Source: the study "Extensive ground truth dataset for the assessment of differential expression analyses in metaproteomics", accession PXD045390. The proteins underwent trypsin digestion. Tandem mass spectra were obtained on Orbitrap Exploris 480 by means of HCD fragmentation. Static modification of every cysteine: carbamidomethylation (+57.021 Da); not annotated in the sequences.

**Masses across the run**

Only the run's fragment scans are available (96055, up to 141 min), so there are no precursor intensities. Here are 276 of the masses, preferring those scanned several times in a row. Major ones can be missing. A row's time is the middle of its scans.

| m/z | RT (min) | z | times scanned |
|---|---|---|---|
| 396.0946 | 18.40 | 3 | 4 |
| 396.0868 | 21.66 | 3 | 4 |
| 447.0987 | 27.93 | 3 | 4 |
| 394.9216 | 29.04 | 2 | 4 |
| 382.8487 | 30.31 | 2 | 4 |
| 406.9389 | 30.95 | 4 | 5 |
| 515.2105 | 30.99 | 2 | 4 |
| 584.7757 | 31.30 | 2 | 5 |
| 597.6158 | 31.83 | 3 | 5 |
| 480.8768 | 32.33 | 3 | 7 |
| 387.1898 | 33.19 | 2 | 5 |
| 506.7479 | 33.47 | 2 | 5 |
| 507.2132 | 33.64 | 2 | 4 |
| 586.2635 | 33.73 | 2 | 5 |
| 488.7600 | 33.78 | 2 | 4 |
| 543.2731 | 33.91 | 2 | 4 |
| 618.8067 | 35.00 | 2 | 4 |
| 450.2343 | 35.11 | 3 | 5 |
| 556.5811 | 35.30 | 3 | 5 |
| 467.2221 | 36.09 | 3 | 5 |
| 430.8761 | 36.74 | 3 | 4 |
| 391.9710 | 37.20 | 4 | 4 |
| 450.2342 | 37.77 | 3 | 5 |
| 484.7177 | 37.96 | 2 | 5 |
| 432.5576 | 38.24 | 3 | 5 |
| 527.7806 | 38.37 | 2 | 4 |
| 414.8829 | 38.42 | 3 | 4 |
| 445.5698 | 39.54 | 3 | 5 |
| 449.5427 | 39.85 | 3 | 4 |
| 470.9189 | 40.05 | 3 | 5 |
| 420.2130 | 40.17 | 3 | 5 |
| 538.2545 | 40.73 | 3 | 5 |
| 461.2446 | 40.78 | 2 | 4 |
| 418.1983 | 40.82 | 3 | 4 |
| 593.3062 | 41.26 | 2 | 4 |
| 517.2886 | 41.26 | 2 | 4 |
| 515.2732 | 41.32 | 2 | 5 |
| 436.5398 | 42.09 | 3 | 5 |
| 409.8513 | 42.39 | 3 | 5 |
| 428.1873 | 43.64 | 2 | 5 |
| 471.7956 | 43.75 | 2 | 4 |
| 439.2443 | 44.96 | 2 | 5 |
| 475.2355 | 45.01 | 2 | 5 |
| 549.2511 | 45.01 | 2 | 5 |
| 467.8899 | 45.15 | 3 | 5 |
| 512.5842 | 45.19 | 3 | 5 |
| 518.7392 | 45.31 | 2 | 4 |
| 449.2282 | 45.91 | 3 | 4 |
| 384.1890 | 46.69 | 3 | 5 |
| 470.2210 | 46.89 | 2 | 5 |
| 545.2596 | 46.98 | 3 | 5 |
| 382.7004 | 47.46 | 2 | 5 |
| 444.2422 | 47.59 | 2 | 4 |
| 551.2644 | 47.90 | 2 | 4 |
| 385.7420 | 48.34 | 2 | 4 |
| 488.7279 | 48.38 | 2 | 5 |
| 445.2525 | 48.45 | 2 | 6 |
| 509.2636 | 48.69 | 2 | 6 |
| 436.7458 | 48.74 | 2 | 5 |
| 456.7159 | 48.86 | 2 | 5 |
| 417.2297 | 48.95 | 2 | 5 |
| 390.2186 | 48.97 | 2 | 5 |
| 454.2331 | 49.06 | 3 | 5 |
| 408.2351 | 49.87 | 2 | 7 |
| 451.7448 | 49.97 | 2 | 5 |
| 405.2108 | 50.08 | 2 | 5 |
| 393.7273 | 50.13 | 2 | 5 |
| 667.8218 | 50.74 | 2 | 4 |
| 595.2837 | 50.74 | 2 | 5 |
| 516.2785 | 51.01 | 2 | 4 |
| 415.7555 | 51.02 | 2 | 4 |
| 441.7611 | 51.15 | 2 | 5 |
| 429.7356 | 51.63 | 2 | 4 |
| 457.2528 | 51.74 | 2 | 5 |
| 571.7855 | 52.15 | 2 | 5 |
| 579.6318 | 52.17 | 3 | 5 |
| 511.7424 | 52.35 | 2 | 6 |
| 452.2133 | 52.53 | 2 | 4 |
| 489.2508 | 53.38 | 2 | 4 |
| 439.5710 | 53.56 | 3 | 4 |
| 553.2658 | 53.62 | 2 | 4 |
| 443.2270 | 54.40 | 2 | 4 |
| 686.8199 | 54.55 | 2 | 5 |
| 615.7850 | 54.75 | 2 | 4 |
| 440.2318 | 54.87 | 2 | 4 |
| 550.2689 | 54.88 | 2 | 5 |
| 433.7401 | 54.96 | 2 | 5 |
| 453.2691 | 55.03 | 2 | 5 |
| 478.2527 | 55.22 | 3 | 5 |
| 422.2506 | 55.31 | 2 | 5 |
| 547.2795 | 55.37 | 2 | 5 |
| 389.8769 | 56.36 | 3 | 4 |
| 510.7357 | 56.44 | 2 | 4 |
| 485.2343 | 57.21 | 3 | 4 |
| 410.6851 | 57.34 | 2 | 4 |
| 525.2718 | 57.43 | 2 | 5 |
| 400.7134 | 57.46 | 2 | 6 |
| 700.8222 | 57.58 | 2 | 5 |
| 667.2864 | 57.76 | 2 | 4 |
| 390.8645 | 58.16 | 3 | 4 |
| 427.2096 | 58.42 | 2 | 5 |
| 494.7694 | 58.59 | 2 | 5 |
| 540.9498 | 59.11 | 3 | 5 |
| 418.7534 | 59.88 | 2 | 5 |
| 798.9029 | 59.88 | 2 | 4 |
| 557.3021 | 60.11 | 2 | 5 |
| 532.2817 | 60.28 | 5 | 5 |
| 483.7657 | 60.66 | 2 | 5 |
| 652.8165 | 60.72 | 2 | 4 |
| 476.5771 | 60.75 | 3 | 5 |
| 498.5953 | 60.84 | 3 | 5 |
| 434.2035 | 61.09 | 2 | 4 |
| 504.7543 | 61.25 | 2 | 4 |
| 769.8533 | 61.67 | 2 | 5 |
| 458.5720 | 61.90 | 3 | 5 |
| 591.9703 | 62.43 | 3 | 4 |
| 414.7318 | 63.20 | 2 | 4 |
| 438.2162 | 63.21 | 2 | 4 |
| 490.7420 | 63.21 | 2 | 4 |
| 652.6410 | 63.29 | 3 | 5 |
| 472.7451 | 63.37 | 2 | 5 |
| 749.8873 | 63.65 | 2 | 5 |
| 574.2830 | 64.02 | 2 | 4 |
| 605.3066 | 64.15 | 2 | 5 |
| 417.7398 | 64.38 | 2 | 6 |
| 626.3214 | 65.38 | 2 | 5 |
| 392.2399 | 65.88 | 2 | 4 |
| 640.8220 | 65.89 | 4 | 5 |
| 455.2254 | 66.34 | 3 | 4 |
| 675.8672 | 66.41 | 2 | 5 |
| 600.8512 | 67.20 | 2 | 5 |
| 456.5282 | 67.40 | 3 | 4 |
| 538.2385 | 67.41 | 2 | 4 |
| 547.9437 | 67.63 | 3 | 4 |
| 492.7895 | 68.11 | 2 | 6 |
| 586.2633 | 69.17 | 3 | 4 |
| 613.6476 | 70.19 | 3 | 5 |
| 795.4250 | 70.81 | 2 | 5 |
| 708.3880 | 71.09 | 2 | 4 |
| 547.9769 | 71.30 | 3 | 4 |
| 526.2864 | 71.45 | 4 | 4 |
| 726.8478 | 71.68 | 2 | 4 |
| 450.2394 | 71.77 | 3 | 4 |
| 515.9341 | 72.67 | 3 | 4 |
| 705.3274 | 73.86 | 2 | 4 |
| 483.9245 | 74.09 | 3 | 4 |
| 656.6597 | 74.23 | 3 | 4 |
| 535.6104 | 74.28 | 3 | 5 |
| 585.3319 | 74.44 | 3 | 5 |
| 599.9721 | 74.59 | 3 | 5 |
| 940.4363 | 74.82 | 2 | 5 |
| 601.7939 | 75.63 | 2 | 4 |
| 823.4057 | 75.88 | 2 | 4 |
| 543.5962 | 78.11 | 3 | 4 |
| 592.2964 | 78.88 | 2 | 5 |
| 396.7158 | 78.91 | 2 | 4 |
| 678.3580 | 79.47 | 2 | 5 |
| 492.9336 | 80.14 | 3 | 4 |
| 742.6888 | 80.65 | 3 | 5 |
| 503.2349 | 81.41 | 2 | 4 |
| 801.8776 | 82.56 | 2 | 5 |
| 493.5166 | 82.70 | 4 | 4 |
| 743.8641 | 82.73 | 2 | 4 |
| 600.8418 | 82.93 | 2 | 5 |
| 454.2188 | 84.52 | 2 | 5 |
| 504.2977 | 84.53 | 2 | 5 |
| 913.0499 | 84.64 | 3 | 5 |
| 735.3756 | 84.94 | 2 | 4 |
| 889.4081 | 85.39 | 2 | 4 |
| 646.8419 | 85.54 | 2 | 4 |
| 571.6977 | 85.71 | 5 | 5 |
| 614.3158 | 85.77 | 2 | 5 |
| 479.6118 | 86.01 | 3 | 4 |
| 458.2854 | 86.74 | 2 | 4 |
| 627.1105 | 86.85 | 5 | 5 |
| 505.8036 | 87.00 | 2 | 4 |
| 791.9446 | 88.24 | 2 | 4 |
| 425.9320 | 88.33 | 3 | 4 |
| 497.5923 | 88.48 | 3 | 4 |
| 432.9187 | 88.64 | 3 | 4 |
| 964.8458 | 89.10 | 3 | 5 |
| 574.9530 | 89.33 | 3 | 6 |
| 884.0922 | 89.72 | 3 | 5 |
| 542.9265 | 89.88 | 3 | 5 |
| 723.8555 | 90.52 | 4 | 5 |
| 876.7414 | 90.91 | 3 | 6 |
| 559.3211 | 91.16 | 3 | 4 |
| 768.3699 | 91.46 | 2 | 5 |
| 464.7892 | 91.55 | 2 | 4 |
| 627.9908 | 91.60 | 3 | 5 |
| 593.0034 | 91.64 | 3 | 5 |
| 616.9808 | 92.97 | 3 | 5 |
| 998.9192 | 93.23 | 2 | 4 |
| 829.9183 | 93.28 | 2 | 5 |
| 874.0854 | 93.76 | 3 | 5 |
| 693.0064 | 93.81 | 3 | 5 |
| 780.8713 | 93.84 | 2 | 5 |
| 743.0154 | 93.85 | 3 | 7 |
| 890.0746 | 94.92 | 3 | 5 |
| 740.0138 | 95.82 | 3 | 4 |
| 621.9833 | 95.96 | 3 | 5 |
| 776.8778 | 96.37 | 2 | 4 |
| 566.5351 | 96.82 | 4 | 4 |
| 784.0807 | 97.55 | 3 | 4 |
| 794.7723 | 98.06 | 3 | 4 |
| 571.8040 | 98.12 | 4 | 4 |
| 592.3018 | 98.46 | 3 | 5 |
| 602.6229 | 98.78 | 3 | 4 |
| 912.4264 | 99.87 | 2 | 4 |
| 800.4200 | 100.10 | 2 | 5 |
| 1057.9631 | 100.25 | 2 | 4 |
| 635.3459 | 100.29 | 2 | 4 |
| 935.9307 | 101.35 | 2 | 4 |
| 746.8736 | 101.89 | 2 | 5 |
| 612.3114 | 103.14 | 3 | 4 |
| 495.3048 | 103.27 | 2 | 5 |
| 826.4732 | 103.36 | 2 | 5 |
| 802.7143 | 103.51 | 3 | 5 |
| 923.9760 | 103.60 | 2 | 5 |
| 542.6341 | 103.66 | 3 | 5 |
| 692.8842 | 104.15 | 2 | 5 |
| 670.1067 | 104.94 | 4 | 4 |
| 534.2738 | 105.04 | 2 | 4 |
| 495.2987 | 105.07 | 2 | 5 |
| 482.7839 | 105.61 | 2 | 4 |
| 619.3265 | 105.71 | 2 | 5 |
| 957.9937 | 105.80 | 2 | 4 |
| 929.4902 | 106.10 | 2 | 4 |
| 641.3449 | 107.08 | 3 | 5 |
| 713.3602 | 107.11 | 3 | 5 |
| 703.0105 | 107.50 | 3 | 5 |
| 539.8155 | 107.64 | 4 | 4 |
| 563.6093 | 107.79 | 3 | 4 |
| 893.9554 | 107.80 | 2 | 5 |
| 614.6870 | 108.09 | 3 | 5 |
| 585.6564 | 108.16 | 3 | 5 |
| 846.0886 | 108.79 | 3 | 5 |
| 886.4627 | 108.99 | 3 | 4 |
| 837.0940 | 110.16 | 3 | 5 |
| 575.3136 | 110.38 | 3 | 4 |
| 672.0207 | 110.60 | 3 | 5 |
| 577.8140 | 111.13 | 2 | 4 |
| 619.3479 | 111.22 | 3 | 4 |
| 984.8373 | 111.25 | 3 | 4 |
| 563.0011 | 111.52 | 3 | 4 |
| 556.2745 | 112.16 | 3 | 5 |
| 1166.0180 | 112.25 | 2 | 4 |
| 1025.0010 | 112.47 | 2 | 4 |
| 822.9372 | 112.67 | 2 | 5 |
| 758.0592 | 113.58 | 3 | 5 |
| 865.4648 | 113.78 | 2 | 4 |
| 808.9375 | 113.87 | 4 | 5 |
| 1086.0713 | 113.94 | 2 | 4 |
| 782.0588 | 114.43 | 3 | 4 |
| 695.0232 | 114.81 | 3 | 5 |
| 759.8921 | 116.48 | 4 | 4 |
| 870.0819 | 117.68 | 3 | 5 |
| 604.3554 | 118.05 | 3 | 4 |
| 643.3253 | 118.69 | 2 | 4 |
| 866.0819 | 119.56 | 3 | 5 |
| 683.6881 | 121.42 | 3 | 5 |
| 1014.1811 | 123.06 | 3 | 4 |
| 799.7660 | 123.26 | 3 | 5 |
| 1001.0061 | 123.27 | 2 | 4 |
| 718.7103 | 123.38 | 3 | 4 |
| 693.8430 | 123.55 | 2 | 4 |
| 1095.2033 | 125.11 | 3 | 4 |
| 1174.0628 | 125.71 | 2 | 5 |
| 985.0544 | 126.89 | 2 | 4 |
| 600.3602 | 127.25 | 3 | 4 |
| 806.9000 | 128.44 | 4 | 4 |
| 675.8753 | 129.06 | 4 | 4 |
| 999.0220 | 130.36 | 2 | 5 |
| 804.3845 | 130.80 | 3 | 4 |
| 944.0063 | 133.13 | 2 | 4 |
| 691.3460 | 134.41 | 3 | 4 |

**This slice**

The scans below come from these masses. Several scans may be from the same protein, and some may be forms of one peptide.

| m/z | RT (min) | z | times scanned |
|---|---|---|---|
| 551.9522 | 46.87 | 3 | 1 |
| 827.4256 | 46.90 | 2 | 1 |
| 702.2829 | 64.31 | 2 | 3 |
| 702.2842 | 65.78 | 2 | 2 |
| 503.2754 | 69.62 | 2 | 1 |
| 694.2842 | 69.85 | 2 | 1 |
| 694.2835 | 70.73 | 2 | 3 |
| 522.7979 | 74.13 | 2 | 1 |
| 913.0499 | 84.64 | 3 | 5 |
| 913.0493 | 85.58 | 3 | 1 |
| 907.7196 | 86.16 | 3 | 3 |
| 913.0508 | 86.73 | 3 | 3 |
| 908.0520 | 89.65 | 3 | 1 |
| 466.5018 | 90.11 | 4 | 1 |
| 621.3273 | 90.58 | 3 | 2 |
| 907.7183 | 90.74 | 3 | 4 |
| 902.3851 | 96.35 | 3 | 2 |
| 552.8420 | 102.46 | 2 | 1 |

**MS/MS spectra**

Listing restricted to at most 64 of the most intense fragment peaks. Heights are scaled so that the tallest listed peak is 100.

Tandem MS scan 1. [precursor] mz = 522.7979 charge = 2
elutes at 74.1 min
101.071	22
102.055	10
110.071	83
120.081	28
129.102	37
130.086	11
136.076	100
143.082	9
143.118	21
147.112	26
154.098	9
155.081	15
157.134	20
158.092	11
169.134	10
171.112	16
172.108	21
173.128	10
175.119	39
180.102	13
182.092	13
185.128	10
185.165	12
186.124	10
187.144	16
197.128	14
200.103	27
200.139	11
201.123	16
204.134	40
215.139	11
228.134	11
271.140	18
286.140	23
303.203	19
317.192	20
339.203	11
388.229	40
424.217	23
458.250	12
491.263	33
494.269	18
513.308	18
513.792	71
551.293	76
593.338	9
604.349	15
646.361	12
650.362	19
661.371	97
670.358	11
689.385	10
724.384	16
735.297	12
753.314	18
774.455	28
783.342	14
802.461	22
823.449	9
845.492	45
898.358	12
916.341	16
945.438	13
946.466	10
Peptide call: QAALGLGMVGK
Conf.: 0.99
Source protein: DNA polymerase III subunit epsilon (dnaQ, Q1MNF2, Rhizobium johnstonii)
Explained peaks: 101.071: a1, 129.102: y1-H2O, 130.086: y1-NH3, 147.112: y1, 172.108: a2, 182.092: b2-H2O, 186.124: y2-H2O, 200.103: b2, 204.134: y2, 228.134: int GLG, 271.140: b3, 303.203: y3, 424.217: b5-NH3, 491.263: y5, 513.792: parent-H2O(2+), 593.338: b7-H2O, 604.349: y6, 661.371: y7, 724.384: b8-H2O, 774.455: y8, 823.449: b9-H2O, 845.492: y9
Probable second peptide in the scan: GDGHADLSYVYAAAR [z=3] - 175.119: y1, 317.192: y3, 388.229: y4, 551.293: y5, 650.362: y6, 753.314: b8

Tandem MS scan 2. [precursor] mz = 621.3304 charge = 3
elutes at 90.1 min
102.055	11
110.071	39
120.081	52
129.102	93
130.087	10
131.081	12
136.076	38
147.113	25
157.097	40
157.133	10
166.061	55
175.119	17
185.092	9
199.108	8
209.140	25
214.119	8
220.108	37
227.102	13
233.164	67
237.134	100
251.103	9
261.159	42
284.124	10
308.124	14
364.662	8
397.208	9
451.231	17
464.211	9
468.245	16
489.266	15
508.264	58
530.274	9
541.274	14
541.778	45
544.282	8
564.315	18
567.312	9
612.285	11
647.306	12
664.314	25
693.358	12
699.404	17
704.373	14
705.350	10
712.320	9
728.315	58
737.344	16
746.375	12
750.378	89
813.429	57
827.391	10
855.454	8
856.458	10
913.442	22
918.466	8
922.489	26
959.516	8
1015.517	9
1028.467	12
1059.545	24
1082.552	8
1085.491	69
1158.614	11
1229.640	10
Peptide call: VHPDALAVHGITDEFLK
Conf.: 0.90
Source protein: DNA polymerase III subunit epsilon (dnaQ, Q1MNF2, Rhizobium johnstonii)
Explained peaks: 102.055: imm(E), 110.071: imm(H), 120.081: imm(F), 129.102: y1-H2O, 130.087: y1-NH3, 147.113: y1, 209.140: a2, 237.134: b2, 284.124: int PDA, 397.208: int PDAL, 468.245: int PDALA, 530.274: y9(2+), 567.312: int PDALAV, 704.373: b7, 813.429: y15(2+), 922.489: y8, 1059.545: y9, 1158.614: y10, 1229.640: y11

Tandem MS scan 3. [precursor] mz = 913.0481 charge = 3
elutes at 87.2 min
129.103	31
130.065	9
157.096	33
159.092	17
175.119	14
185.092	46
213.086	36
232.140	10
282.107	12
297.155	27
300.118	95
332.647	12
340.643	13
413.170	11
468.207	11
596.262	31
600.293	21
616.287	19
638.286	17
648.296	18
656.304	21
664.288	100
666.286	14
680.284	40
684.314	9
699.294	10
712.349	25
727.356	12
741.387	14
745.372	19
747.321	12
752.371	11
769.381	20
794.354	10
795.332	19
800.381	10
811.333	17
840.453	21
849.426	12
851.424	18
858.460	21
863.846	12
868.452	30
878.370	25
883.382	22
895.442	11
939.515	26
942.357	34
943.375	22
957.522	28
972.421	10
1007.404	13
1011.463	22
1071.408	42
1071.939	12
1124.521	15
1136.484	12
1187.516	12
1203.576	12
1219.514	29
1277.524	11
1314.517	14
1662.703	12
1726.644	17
Peptide call: SPDPAQSEAKPEADGWEM[+15.9949]MPGM[+15.9949]MGR
Conf.: 0.35
Runners-up: SPDPAQSEAKPEADGWEM[+15.9949]MPGMM[+15.9949]GR, probability 0.25; SPDPAQSEAKPEADGWEMM[+15.9949]PGM[+15.9949]MGR, probability 0.15; SPDPAQSEAKPEADGWEMM[+15.9949]PGMM[+15.9949]GR, probability 0.10
Source protein: EF-hand domain-containing protein (RL2272, Q1MH03, Rhizobium johnstonii)
Explained peaks (first sequence): 157.096: a2, 159.092: imm(W), 175.119: y1, 185.092: b2, 213.086: int PD, 232.140: y2, 282.107: b3-H2O, 297.155: int PAQ, 300.118: b3, 332.647: y6(2+), 468.207: b5, 596.262: b6, 600.293: y6-CH4SO, 664.288: y6, 795.332: y7, 863.846: y15(2+), 878.370: y8-CH4SO, 883.382: b9, 942.357: y8, 1007.404: y9-CH4SO, 1011.463: b10, 1071.408: y9, 1187.516: y22-CH4SO(2+), 1219.514: y22(2+), 1314.517: y11, 1726.644: y15

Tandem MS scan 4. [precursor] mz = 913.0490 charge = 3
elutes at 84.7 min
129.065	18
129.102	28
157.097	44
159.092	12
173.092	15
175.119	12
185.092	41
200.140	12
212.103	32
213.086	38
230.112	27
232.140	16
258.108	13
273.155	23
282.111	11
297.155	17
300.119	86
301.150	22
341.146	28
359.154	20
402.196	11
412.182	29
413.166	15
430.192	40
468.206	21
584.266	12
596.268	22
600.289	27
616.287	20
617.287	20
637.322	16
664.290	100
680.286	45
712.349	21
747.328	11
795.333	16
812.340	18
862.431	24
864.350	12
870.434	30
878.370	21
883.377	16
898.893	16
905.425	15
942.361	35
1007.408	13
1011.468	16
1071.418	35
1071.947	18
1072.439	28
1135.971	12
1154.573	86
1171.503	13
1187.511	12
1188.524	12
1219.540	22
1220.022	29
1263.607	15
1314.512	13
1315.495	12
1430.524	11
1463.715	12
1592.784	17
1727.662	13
Peptide call: SPDPAQSEAKPEADGWEM[+15.9949]MPGM[+15.9949]MGR
Conf.: 0.55
Runners-up: SPDPAQSEAKPEADGWEM[+15.9949]MPGMM[+15.9949]GR, probability 0.40
Source protein: EF-hand domain-containing protein (RL2272, Q1MH03, Rhizobium johnstonii)
Explained peaks (first sequence): 157.097: a2, 159.092: imm(W), 175.119: y1, 185.092: b2, 232.140: y2, 282.111: b3-H2O, 297.155: int PAQ, 300.119: b3, 412.182: int DPAQ, 413.166: int PEAD, 468.206: b5, 596.268: b6, 600.289: y6-CH4SO, 664.290: y6, 795.333: y7, 812.340: b8, 878.370: y8-CH4SO, 883.377: b9, 942.361: y8, 1007.408: y9-CH4SO, 1011.468: b10, 1071.418: y9, 1314.512: y11
Probable second peptide in the scan: ATGAEPGGELYVESLSDAKGPAPTYEK [z=3] - 173.092: b2, 230.112: b3, 301.150: b4, 430.192: b5, 584.266: b7, 637.322: y5, 862.431: y8, 1592.784: y15

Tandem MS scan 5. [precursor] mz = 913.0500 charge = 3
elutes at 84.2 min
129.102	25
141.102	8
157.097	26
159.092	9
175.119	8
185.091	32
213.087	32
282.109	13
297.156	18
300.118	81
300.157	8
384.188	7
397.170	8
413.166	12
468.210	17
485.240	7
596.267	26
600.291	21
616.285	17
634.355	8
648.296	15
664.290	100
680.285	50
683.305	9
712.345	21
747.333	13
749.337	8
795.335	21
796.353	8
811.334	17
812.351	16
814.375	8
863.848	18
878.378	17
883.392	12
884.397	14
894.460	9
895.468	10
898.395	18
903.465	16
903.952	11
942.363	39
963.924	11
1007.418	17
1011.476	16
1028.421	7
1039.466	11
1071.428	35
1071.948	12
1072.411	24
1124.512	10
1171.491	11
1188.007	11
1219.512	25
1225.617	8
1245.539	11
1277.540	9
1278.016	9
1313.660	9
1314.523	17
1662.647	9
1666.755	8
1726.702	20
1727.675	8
Peptide call: SPDPAQSEAKPEADGWEMMPGM[+15.9949]M[+15.9949]GR
Conf.: 0.35
Runners-up: SPDPAQSEAKPEADGWEMM[+15.9949]PGM[+15.9949]MGR, probability 0.25; SPDPAQSEAKPEADGWEMM[+15.9949]PGMM[+15.9949]GR, probability 0.20; SPDPAQSEAKPEADGWEM[+15.9949]MPGM[+15.9949]MGR, probability 0.10
Source protein: EF-hand domain-containing protein (RL2272, Q1MH03, Rhizobium johnstonii)
Explained peaks (first sequence): 157.097: a2, 159.092: imm(W), 175.119: y1, 185.091: b2, 213.087: int PD, 282.109: b3-H2O, 297.156: int PAQ, 300.118: b3, 384.188: int PAQS, 397.170: b4, 413.166: int PEAD, 468.210: b5, 596.267: b6, 616.285: y6-CH4SO, 680.285: y6, 683.305: b7, 747.333: y7-CH4SO, 811.334: y7, 812.351: b8, 863.848: y15(2+), 883.392: b9, 898.395: b17(2+), 942.363: y8, 963.924: b18(2+), 1007.418: y9-CH4SO, 1011.476: b10, 1071.428: y9, 1171.491: b22-NH3(2+), 1219.512: y22(2+), 1314.523: y11, 1666.755: b16, 1726.702: y15

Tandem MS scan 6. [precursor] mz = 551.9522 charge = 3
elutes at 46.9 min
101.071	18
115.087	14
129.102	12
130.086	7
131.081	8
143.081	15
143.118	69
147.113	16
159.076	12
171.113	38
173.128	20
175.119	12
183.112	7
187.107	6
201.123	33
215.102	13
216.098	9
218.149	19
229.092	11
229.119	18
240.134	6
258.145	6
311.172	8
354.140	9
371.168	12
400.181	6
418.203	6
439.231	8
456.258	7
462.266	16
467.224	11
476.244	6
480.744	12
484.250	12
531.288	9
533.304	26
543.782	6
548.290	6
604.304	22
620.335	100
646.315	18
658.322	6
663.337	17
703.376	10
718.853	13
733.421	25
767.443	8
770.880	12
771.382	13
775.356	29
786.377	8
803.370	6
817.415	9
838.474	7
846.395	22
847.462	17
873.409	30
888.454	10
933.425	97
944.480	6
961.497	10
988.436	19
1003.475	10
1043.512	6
Peptide call: LSQTEEQAHEALVAK
Conf.: 0.99
Source protein: DNA polymerase III subunit epsilon (dnaQ, Q1MNF2, Rhizobium johnstonii)
Explained peaks: 101.071: imm(Q), 129.102: y1-H2O, 130.086: y1-NH3, 147.113: y1, 173.128: a2, 183.112: b2-H2O, 201.123: b2, 218.149: y2, 311.172: b3-H2O, 548.290: y10(2+), 604.304: y11-NH3(2+), 663.337: y12(2+), 718.853: b13(2+), 767.443: y7, 770.880: y14(2+), 771.382: y14(2+) isotope, 838.474: y8
Probable second peptide in the scan: AVSAEDLQDR [z=2] - 171.113: b2, 175.119: y1, 258.145: b3, 418.203: y3, 531.288: y4, 646.315: y5, 775.356: y6, 846.395: y7, 933.425: y8

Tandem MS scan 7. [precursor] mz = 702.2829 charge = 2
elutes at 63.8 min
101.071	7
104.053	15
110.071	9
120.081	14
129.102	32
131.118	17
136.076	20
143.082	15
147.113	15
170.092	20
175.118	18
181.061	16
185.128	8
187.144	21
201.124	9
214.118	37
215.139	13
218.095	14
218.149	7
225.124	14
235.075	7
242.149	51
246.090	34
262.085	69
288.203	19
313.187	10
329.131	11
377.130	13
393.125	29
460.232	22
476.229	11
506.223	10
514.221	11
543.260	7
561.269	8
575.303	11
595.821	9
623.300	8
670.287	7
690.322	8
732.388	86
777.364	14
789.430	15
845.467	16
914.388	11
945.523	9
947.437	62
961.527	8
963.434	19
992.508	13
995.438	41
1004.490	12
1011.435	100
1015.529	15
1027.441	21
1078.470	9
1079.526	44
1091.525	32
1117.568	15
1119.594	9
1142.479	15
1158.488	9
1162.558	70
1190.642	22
Peptide call: NM[+15.9949]MPSGM[+15.9949]YPGMR
Conf.: 0.85
Runners-up: NMM[+15.9949]PSGM[+15.9949]YPGMR, probability 0.10
Source protein: EF-hand domain-containing protein (RL2272, Q1MH03, Rhizobium johnstonii)
Explained peaks (first sequence): 104.053: imm(M), 136.076: imm(Y), 175.118: y1, 262.085: b2, 393.125: b3, 460.232: y4, 506.223: y9(2+), 623.300: y5, 670.287: parent-CH4SO(2+), 914.388: y8, 947.437: y9-CH4SO, 1011.435: y9, 1142.479: y10

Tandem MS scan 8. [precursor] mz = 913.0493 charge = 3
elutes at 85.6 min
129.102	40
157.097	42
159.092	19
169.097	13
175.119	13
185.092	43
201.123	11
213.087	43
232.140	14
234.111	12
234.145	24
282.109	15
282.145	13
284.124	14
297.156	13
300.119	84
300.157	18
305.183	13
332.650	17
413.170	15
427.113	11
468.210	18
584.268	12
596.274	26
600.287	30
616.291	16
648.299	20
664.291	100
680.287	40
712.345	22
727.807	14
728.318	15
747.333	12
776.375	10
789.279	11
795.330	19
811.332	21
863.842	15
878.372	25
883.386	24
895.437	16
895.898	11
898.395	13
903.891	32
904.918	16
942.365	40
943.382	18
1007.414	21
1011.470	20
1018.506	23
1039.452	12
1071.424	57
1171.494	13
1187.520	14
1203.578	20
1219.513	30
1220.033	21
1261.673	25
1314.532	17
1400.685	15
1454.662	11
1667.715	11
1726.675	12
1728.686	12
Peptide call: SPDPAQSEAKPEADGWEMM[+15.9949]PGM[+15.9949]MGR
Conf.: 0.35
Runners-up: SPDPAQSEAKPEADGWEMM[+15.9949]PGMM[+15.9949]GR, probability 0.25; SPDPAQSEAKPEADGWEM[+15.9949]MPGM[+15.9949]MGR, probability 0.20; SPDPAQSEAKPEADGWEM[+15.9949]MPGMM[+15.9949]GR, probability 0.15
Source protein: EF-hand domain-containing protein (RL2272, Q1MH03, Rhizobium johnstonii)
Explained peaks (first sequence): 157.097: a2, 159.092: imm(W), 169.097: int PA, 175.119: y1, 185.092: b2, 213.087: int PD, 232.140: y2, 282.109: b3-H2O, 284.124: y5(2+), 297.156: int PAQ, 300.119: b3, 332.650: y6(2+), 413.170: int PEAD, 468.210: b5, 584.268: int PAQSEA, 596.274: b6, 664.291: y6, 747.333: y7-CH4SO, 795.330: b8-NH3, 811.332: y7, 863.842: y15(2+), 878.372: y8-CH4SO, 883.386: b9, 898.395: b17(2+), 942.365: y8, 1007.414: y9-CH4SO, 1011.470: b10, 1071.424: y9, 1187.520: y22-CH4SO(2+), 1219.513: y22(2+), 1314.532: y11, 1726.675: y15

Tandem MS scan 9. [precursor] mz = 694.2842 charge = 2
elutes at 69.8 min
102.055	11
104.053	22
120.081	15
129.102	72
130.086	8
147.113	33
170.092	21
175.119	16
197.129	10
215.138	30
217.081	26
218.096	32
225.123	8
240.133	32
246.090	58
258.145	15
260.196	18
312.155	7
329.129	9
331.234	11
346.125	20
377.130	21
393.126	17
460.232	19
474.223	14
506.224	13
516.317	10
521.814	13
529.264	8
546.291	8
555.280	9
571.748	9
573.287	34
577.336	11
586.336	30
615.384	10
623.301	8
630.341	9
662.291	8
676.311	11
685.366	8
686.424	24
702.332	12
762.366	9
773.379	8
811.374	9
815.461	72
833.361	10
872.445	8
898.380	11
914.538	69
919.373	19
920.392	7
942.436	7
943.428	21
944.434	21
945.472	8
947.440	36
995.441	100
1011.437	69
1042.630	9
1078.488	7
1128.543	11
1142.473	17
Relative to scan 7, this peptide measures about 16.00 Da lighter. The peaks in common include scan 7's y1, y4, y5, y9, y9(2+) and y10. Shifted by that mass: scan 7's b2 to 246.090, b3 to 377.130.
Peptide call: NMMPSGM[+15.9949]YPGMR
Conf.: 0.80
Runners-up: NMM[+15.9949]PSGMYPGMR, probability 0.10
Source protein: EF-hand domain-containing protein (RL2272, Q1MH03, Rhizobium johnstonii)
Explained peaks (first sequence): 104.053: imm(M), 175.119: y1, 218.096: a2, 246.090: b2, 377.130: b3, 460.232: y4, 474.223: y9-CH4SO(2+), 506.224: y9(2+), 571.748: y10(2+), 623.301: y5, 947.440: y9-CH4SO, 1011.437: y9, 1142.473: y10

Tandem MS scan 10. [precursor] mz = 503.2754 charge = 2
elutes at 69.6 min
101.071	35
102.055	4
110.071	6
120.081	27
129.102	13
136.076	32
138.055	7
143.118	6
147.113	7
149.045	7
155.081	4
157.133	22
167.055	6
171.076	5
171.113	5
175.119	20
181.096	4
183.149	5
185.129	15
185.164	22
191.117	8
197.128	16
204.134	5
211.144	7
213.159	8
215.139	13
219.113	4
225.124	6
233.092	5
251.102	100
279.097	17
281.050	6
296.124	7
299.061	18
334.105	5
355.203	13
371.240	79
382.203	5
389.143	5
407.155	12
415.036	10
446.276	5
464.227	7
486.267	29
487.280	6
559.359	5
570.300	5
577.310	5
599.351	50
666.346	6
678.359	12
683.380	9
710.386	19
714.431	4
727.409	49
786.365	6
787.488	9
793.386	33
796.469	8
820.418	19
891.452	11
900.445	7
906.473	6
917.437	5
Peptide call: VLDTLSMAR
Conf.: 0.90
Source protein: DNA polymerase III subunit epsilon (dnaQ, Q1MNF2, Rhizobium johnstonii)
Explained peaks: 175.119: y1, 185.164: a2, 213.159: b2, 464.227: y4, 577.310: y5, 678.359: y6, 793.386: y7, 906.473: y8
Probable second peptide in the scan: DYQLDPVR [z=2] - 279.097: b2, 371.240: y3, 407.155: b3, 486.267: y4, 599.351: y5, 727.409: y6

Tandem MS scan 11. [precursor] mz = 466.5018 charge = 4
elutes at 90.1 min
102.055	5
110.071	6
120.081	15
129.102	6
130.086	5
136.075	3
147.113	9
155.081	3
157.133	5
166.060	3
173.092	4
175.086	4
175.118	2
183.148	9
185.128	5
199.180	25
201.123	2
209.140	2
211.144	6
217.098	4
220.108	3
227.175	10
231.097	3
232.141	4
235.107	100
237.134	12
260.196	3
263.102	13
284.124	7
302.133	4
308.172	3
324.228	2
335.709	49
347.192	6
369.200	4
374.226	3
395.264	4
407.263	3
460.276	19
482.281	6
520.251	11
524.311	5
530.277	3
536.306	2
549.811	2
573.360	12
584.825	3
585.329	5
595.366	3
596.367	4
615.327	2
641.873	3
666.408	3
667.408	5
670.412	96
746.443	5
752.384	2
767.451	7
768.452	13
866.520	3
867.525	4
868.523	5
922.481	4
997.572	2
Peptide call: VHPDALAVHGITDEFLK selected as M+1
Conf.: 0.90
Source protein: DNA polymerase III subunit epsilon (dnaQ, Q1MNF2, Rhizobium johnstonii)
Explained peaks: 102.055: imm(E), 110.071: imm(H), 120.081: imm(F), 129.102: y1-H2O, 130.086: y1-NH3, 147.113: y1, 209.140: a2, 237.134: b2, 260.196: y2, 407.263: y3, 520.251: b5, 530.277: y9(2+), 536.306: y4, 615.327: y11(2+), 752.384: y6, 922.481: y8

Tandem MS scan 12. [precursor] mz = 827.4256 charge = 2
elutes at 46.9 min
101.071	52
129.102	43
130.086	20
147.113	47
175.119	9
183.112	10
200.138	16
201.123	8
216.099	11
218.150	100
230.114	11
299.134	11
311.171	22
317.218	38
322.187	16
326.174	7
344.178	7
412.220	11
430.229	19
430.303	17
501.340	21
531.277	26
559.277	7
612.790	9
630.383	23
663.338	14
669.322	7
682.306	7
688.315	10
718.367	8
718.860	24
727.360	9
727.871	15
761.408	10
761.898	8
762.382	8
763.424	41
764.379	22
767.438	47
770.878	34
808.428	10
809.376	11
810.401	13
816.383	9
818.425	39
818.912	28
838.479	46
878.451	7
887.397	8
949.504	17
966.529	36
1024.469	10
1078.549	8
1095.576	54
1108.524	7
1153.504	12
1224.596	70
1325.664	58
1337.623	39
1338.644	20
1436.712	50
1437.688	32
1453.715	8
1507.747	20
Same neutral mass as scan 6, at another charge and at about the same time. The peaks in common include that scan's b2, b13(2+), y1, y2, y7, y8, y12(2+) and y14(2+).
Peptide call: LSQTEEQAHEALVAK
Conf.: 0.99
Source protein: DNA polymerase III subunit epsilon (dnaQ, Q1MNF2, Rhizobium johnstonii)
Explained peaks: 101.071: imm(Q), 129.102: y1-H2O, 130.086: y1-NH3, 147.113: y1, 183.112: b2-H2O, 200.138: y2-H2O, 201.123: b2, 216.099: int SQ, 218.150: y2, 230.114: int QT, 311.171: b3-H2O, 317.218: y3, 412.220: b4-H2O, 430.229: b4, 430.303: y4, 501.340: y5, 531.277: a5, 559.277: b5, 630.383: y6, 663.338: y12(2+), 669.322: b12(2+), 688.315: b6, 718.367: y13-H2O(2+), 718.860: b13(2+), 727.360: y13(2+), 762.382: y14-NH3(2+), 767.438: y7, 770.878: y14(2+), 816.383: b7, 818.425: parent-H2O(2+), 818.912: parent-NH3(2+), 838.479: y8, 887.397: b8, 949.504: y9-NH3, 966.529: y9, 1024.469: b9, 1078.549: y10-NH3, 1095.576: y10, 1153.504: b10, 1325.664: y12, 1337.623: b12, 1436.712: b13, 1453.715: y13, 1507.747: b14

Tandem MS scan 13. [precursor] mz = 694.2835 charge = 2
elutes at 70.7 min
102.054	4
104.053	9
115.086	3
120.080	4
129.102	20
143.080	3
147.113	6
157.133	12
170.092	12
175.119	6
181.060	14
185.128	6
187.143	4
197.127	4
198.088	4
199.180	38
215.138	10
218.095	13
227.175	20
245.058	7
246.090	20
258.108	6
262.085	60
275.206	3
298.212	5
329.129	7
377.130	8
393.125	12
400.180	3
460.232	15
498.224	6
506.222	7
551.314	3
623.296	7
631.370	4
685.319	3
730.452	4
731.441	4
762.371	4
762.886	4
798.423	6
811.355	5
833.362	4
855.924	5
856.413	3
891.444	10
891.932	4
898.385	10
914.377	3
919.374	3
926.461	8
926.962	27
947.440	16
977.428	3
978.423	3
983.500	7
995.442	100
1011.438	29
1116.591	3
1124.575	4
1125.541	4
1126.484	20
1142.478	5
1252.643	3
Compared with scan 7, this peptide measures about 16.00 Da lighter. The peaks in common include scan 7's b2, b3, y1, y4 and y5. Moved by the same mass, divided by the ion's charge: that scan's y8 to 898.385, y9 to 995.442, y9(2+) to 498.224, y10 to 1126.484.
Peptide call: NM[+15.9949]MPSGMYPGMR
Conf.: 0.98
Source protein: EF-hand domain-containing protein (RL2272, Q1MH03, Rhizobium johnstonii)
Explained peaks: 104.053: imm(M), 175.119: y1, 198.088: b2-CH4SO, 245.058: b2-NH3, 262.085: b2, 329.129: b3-CH4SO, 393.125: b3, 460.232: y4, 498.224: y9(2+), 623.296: y5, 811.355: y7, 898.385: y8, 977.428: y9-H2O, 978.423: y9-NH3, 995.442: y9, 1126.484: y10

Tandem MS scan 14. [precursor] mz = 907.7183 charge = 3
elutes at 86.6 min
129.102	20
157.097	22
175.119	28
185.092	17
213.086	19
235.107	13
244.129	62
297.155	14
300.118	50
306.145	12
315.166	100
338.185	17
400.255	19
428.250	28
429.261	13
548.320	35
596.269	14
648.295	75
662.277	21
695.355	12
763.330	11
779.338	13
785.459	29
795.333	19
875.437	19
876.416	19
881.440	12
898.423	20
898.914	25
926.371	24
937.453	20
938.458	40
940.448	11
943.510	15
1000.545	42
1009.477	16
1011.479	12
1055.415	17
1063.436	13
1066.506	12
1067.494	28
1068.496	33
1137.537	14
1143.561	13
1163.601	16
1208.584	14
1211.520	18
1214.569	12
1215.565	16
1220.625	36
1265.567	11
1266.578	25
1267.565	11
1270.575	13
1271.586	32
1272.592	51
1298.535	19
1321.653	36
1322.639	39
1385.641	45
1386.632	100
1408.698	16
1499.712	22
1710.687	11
Peptide call: SPDPAQSEAKPEADGWEM[+15.9949]MPGMMGR
Conf.: 0.50
Runners-up: SPDPAQSEAKPEADGWEMM[+15.9949]PGMMGR, probability 0.40
Source protein: EF-hand domain-containing protein (RL2272, Q1MH03, Rhizobium johnstonii)
Explained peaks (first sequence): 157.097: a2, 175.119: y1, 185.092: b2, 297.155: int PAQ, 300.118: b3, 596.269: b6, 648.295: y6, 779.338: y7, 926.371: y8, 1011.479: b10, 1055.415: y9, 1063.436: y19(2+), 1211.520: y22(2+), 1298.535: y11, 1710.687: y15
Probable second peptide in the scan: SGVAINGFEGGQM[+15.9949]PIYR [z=2] - 244.129: b3, 315.166: b4, 338.185: y2, 428.250: b5, 548.320: y4, 695.355: y5, 937.453: y8, 1066.506: y9

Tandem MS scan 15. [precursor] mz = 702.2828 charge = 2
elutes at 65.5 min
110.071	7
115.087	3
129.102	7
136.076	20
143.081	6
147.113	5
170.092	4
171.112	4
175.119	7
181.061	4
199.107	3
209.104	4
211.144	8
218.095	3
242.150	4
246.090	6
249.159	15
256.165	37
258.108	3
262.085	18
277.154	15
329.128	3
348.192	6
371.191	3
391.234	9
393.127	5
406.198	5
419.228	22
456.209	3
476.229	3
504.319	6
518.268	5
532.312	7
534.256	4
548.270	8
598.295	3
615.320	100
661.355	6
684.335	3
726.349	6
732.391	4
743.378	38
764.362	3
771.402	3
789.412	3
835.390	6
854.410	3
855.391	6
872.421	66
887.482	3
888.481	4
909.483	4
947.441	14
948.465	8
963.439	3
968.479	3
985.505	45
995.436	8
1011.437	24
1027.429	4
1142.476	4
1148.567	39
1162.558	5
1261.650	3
Same precursor as scan 7, but 2 min later. A modification may sit on another residue here, which would move the fragments between the two sites. The peaks in common include scan 7's b2, b3, y1, y9 and y10.
Peptide call: NM[+15.9949]MPSGMYPGM[+15.9949]R
Conf.: 0.60
Runners-up: NM[+15.9949]MPSGM[+15.9949]YPGMR, probability 0.20
Source protein: EF-hand domain-containing protein (RL2272, Q1MH03, Rhizobium johnstonii)
Explained peaks (first sequence): 136.076: imm(Y), 175.119: y1, 262.085: b2, 329.128: b3-CH4SO, 393.127: b3, 476.229: y4, 947.441: y9-CH4SO, 1011.437: y9, 1142.476: y10
Probable second peptide in the scan: AAIYLEQPGANTR [z=2] - 143.081: b2, 256.165: b3, 419.228: b4, 518.268: y5, 532.312: b5, 615.320: y6, 661.355: b6, 743.378: y7, 789.412: b7, 872.421: y8, 985.505: y9, 1148.567: y10, 1261.650: y11

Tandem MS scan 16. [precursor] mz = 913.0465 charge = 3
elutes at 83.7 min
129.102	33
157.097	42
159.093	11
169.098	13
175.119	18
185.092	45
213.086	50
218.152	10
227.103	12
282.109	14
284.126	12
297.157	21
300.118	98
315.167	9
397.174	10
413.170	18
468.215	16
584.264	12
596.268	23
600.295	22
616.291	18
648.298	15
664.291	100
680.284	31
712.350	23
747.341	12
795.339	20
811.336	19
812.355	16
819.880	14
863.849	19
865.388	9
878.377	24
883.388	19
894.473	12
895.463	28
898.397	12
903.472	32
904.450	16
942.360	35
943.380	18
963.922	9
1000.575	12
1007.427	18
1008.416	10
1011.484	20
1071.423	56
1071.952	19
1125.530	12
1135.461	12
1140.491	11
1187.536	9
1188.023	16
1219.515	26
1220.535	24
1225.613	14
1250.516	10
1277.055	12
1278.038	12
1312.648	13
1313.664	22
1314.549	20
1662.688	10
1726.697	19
Peptide call: SPDPAQSEAKPEADGWEMM[+15.9949]PGM[+15.9949]MGR
Conf.: 0.50
Runners-up: SPDPAQSEAKPEADGWEMM[+15.9949]PGMM[+15.9949]GR, probability 0.30; SPDPAQSEAKPEADGWEM[+15.9949]MPGM[+15.9949]MGR, probability 0.05
Source protein: EF-hand domain-containing protein (RL2272, Q1MH03, Rhizobium johnstonii)
Explained peaks (first sequence): 157.097: a2, 159.093: imm(W), 169.098: int PA, 175.119: y1, 185.092: b2, 227.103: int PE, 282.109: b3-H2O, 284.126: y5(2+), 297.157: int PAQ, 300.118: b3, 397.174: b4, 413.170: int PEAD, 468.215: b5, 596.268: b6, 600.295: y6-CH4SO, 664.291: y6, 795.339: b8-NH3, 811.336: y7, 812.355: b8, 863.849: y15(2+), 865.388: b9-H2O, 878.377: y8-CH4SO, 883.388: b9, 898.397: b17(2+), 942.360: y8, 963.922: b18(2+), 1007.427: y9-CH4SO, 1011.484: b10, 1071.423: y9, 1135.461: y20(2+), 1187.536: y22-CH4SO(2+), 1219.515: y22(2+), 1220.535: b12-NH3, 1250.516: y11-CH4SO, 1277.055: y23(2+), 1662.688: y15-CH4SO, 1726.697: y15

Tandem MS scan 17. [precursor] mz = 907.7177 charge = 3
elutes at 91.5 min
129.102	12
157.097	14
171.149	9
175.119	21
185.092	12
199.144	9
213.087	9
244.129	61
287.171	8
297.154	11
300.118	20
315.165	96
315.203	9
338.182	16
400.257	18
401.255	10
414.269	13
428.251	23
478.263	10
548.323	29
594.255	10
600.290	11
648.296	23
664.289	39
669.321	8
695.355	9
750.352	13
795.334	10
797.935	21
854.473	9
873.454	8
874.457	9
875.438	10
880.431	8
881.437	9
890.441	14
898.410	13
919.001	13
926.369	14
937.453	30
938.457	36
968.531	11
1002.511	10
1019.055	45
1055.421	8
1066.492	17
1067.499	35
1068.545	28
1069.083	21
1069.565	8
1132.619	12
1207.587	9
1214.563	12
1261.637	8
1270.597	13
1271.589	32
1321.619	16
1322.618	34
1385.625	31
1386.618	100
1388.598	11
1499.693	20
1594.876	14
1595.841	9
Peptide call: SPDPAQSEAKPEADGWEMMPGM[+15.9949]MGR
Conf.: 0.50
Runners-up: SPDPAQSEAKPEADGWEMMPGMM[+15.9949]GR, probability 0.30; SPDPAQSEAKPEADGWEMM[+15.9949]PGMMGR, probability 0.10
Source protein: EF-hand domain-containing protein (RL2272, Q1MH03, Rhizobium johnstonii)
Explained peaks (first sequence): 157.097: a2, 175.119: y1, 185.092: b2, 300.118: b3, 600.290: y6-CH4SO, 664.289: y6, 795.334: y7, 926.369: y8, 1055.421: y9

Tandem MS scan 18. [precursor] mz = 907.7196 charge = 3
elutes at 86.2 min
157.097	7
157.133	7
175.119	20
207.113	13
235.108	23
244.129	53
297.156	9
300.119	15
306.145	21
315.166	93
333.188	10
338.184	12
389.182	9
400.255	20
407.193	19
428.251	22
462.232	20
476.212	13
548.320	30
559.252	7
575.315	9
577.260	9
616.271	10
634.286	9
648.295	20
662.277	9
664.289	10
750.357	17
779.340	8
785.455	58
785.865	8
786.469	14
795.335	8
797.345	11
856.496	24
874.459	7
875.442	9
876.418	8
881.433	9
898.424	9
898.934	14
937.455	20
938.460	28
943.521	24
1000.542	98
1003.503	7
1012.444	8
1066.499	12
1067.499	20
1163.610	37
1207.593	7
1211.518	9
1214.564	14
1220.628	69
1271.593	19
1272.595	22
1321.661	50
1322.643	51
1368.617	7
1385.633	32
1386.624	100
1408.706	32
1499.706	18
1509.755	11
Peptide call: SPDPAQSEAKPEADGWEM[+15.9949]MPGMMGR
Conf.: 0.30
Runners-up: SPDPAQSEAKPEADGWEMM[+15.9949]PGMMGR, probability 0.20
Source protein: EF-hand domain-containing protein (RL2272, Q1MH03, Rhizobium johnstonii), if the peptide is right
Explained peaks (first sequence): 157.097: a2, 175.119: y1, 300.119: b3, 476.212: y4-H2O, 648.295: y6, 779.340: y7, 1211.518: y22(2+)
Probable second peptide in the scan: SFATSTGYGSAPLIESAR [z=2] - 235.108: b2, 306.145: b3, 333.188: y3, 407.193: b4, 462.232: y4, 575.315: y5, 785.455: y7, 943.521: y9, 1000.542: y10, 1163.610: y11, 1220.628: y12, 1408.706: y14, 1509.755: y15

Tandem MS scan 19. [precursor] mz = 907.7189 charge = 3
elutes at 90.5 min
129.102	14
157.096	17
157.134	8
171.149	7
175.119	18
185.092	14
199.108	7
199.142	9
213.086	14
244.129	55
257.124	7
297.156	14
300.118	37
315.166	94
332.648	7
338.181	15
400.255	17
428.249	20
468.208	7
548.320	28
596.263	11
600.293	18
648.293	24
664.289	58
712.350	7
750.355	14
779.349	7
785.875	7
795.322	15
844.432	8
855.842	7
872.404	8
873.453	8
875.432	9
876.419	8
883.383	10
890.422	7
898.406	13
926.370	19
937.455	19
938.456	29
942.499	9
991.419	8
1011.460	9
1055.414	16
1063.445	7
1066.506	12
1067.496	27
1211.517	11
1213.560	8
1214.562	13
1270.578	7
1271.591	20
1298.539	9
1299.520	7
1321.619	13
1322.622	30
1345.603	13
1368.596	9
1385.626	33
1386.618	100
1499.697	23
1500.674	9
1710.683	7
Peptide call: SPDPAQSEAKPEADGWEMMPGM[+15.9949]MGR
Conf.: 0.60
Runners-up: SPDPAQSEAKPEADGWEMMPGMM[+15.9949]GR, probability 0.35
Source protein: EF-hand domain-containing protein (RL2272, Q1MH03, Rhizobium johnstonii)
Explained peaks (first sequence): 157.096: a2, 175.119: y1, 185.092: b2, 297.156: int PAQ, 300.118: b3, 332.648: y6(2+), 468.208: b5, 596.263: b6, 600.293: y6-CH4SO, 664.289: y6, 795.322: y7, 855.842: y15(2+), 883.383: b9, 926.370: y8, 991.419: y9-CH4SO, 1011.460: b10, 1055.414: y9, 1063.445: y19(2+), 1211.517: y22(2+), 1710.683: y15

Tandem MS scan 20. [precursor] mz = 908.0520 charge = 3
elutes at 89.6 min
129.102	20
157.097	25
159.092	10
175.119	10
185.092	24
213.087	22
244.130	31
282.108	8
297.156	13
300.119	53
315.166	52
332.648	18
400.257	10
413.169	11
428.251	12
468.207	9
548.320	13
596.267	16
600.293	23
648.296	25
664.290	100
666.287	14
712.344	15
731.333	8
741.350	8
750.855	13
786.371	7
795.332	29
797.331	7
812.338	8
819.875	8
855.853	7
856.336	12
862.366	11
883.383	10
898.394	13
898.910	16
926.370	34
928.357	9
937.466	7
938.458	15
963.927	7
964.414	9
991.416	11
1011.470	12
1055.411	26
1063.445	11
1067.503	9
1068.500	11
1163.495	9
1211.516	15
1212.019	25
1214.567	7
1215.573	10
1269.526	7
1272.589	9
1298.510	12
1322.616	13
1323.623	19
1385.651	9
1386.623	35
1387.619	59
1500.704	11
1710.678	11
Peptide call: SPDPAQSEAKPEADGWEMMPGM[+15.9949]MGR selected as M+1
Conf.: 0.55
Runners-up: SPDPAQSEAKPEADGWEMMPGMM[+15.9949]GR selected as M+1, probability 0.40
Source protein: EF-hand domain-containing protein (RL2272, Q1MH03, Rhizobium johnstonii)
Explained peaks (first sequence): 157.097: a2, 159.092: imm(W), 175.119: y1, 185.092: b2, 213.087: int PD, 282.108: b3-H2O, 297.156: int PAQ, 300.119: b3, 332.648: y6(2+), 413.169: int PEAD, 468.207: b5, 596.267: b6, 600.293: y6-CH4SO, 664.290: y6, 731.333: y7-CH4SO, 795.332: y7, 812.338: b8, 862.366: y8-CH4SO, 883.383: b9, 898.394: b17(2+), 926.370: y8, 991.416: y9-CH4SO, 1011.470: b10, 1055.411: y9, 1063.445: y19(2+), 1211.516: y22(2+), 1212.019: y22(2+) isotope, 1298.510: y11, 1710.678: y15

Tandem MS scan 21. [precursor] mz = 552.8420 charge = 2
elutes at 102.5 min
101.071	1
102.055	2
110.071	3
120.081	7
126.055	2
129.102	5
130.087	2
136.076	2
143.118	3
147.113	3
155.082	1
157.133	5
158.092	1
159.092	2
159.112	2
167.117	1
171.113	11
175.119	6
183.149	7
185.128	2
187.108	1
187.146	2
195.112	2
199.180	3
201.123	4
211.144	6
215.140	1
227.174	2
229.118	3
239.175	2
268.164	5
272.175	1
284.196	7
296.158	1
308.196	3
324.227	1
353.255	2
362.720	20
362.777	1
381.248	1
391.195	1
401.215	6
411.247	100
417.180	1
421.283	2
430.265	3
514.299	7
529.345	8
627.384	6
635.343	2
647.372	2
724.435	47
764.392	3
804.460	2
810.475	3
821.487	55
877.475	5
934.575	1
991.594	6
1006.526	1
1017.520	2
Peptide call: IGLPPILPER
Conf.: 0.99
Source protein: DNA polymerase III subunit epsilon (dnaQ, Q1MNF2, Rhizobium johnstonii)
Explained peaks: 102.055: imm(E), 143.118: a2, 158.092: y1-NH3, 167.117: int PP-CO, 171.113: b2, 175.119: y1, 183.149: int LP-CO, 195.112: int PP, 199.180: int IL-CO, 211.144: int LP, 227.174: int IL, 268.164: int GLP, 284.196: b3, 308.196: int LPP, 324.227: int PIL, 353.255: a4, 362.720: y6(2+), 381.248: b4, 401.215: y3, 411.247: y7(2+), 421.283: int LPPI, 514.299: y4, 627.384: y5, 647.372: int PPILPE, 724.435: y6, 804.460: y7-NH3, 821.487: y7, 934.575: y8, 991.594: y9

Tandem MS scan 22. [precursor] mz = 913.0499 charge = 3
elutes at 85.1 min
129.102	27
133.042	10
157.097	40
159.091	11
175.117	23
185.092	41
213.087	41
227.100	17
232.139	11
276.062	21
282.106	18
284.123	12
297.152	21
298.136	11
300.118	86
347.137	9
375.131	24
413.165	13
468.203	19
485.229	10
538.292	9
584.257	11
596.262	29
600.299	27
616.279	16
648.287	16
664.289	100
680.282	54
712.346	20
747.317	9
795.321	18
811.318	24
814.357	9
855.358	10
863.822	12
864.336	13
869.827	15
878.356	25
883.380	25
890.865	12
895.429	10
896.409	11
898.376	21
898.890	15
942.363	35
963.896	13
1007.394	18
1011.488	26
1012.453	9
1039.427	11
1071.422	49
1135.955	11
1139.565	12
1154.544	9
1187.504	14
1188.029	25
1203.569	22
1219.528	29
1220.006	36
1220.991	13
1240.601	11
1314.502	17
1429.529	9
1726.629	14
Peptide call: SPDPAQSEAKPEADGWEMM[+15.9949]PGM[+15.9949]MGR
Conf.: 0.35
Runners-up: SPDPAQSEAKPEADGWEMM[+15.9949]PGMM[+15.9949]GR, probability 0.25; SPDPAQSEAKPEADGWEMMPGM[+15.9949]M[+15.9949]GR, probability 0.20; SPDPAQSEAKPEADGWEM[+15.9949]MPGM[+15.9949]MGR, probability 0.10
Source protein: EF-hand domain-containing protein (RL2272, Q1MH03, Rhizobium johnstonii)
Explained peaks (first sequence): 157.097: a2, 159.091: imm(W), 175.117: y1, 185.092: b2, 213.087: int PD, 227.100: int PE, 232.139: y2, 282.106: b3-H2O, 284.123: y5(2+), 297.152: int PAQ, 298.136: int PEA, 300.118: b3, 413.165: int PEAD, 468.203: b5, 596.262: b6, 664.289: y6, 795.321: b8-NH3, 811.318: y7, 863.822: y15(2+), 883.380: b9, 898.376: b17(2+), 942.363: y8, 963.896: b18(2+), 1011.488: b10, 1071.422: y9, 1187.504: y22-CH4SO(2+), 1219.528: y22(2+), 1314.502: y11, 1429.529: y12, 1726.629: y15

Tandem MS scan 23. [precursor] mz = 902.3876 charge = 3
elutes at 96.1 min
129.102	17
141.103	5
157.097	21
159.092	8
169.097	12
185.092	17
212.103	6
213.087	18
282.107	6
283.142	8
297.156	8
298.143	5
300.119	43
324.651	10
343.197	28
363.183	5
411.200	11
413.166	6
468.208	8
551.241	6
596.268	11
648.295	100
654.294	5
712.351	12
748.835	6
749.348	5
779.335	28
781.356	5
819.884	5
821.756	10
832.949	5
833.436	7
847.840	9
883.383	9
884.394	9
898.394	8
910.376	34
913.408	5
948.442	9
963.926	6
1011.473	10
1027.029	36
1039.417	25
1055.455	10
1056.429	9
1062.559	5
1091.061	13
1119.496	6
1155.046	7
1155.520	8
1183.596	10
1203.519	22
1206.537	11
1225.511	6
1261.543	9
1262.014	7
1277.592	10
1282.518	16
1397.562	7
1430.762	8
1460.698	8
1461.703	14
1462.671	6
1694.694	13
Peptide call: SPDPAQSEAKPEADGWEMMPGMMGR
Conf.: 0.99
Source protein: EF-hand domain-containing protein (RL2272, Q1MH03, Rhizobium johnstonii)
Explained peaks: 141.103: int PA-CO, 157.097: a2, 159.092: imm(W), 169.097: int PA, 185.092: b2, 213.087: int PD, 282.107: b3-H2O, 297.156: int PAQ, 300.119: b3, 324.651: y6(2+), 363.183: y3, 413.166: int PEAD, 468.208: b5, 551.241: y5, 596.268: b6, 648.295: y6, 779.335: y7, 847.840: y15(2+), 883.383: b9, 884.394: b9 isotope, 898.394: b17(2+), 910.376: y8, 1011.473: b10, 1039.417: y9, 1055.455: y19(2+), 1203.519: y22(2+), 1225.511: y10, 1282.518: y11, 1397.562: y12, 1694.694: y15

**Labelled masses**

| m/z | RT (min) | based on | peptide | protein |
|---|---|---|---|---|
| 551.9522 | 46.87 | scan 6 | LSQTEEQAHEALVAK | dnaQ |
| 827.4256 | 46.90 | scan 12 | LSQTEEQAHEALVAK | dnaQ |
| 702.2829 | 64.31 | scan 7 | NM[+15.9949]MPSGM[+15.9949]YPGMR (site uncertain) | EF-hand domain-containing protein (Q1MH03) |
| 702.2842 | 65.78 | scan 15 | NM[+15.9949]MPSGMYPGM[+15.9949]R (site uncertain) | EF-hand domain-containing protein (Q1MH03) |
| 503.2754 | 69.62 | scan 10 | VLDTLSMAR | dnaQ |
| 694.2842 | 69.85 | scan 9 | NMMPSGM[+15.9949]YPGMR (site uncertain) | EF-hand domain-containing protein (Q1MH03) |
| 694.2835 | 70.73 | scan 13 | NM[+15.9949]MPSGMYPGMR | EF-hand domain-containing protein (Q1MH03) |
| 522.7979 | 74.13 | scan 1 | QAALGLGMVGK | dnaQ |
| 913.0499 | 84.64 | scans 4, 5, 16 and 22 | SPDPAQSEAKPEADGWEM[+15.9949]MPGM[+15.9949]MGR (site uncertain) | EF-hand domain-containing protein (Q1MH03) |
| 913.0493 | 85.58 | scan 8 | SPDPAQSEAKPEADGWEMM[+15.9949]PGM[+15.9949]MGR (site uncertain) | EF-hand domain-containing protein (Q1MH03) |
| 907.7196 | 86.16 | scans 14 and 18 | SPDPAQSEAKPEADGWEM[+15.9949]MPGMMGR (site uncertain) | EF-hand domain-containing protein (Q1MH03) |
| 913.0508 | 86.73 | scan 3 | SPDPAQSEAKPEADGWEM[+15.9949]MPGM[+15.9949]MGR (site uncertain) | EF-hand domain-containing protein (Q1MH03) |
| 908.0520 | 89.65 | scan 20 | SPDPAQSEAKPEADGWEMMPGM[+15.9949]MGR selected as M+1 (site uncertain) | EF-hand domain-containing protein (Q1MH03) |
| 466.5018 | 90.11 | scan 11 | VHPDALAVHGITDEFLK selected as M+1 | dnaQ |
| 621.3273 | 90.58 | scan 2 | VHPDALAVHGITDEFLK | dnaQ |
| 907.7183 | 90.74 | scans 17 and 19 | SPDPAQSEAKPEADGWEMMPGM[+15.9949]MGR (site uncertain) | EF-hand domain-containing protein (Q1MH03) |
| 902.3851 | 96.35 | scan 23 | SPDPAQSEAKPEADGWEMMPGMMGR | EF-hand domain-containing protein (Q1MH03) |
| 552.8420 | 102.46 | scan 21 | IGLPPILPER | dnaQ |

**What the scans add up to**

- Scans 1, 2, 6, 10, 11, 12 and 21: 5 peptides of DNA polymerase III subunit epsilon (dnaQ, Q1MNF2, Rhizobium johnstonii). These scans cover residues 49-65, 105-123, 171-181 and 212-226 of its 240 residues.
- Scans 3, 4, 5, 7, 8, 9, 13, 14, 15, 16, 17, 19, 20, 22 and 23: 2 peptides of EF-hand domain-containing protein (RL2272, Q1MH03, Rhizobium johnstonii). These scans cover residues 55-91 of its 152 residues. Scan 18 may belong here too.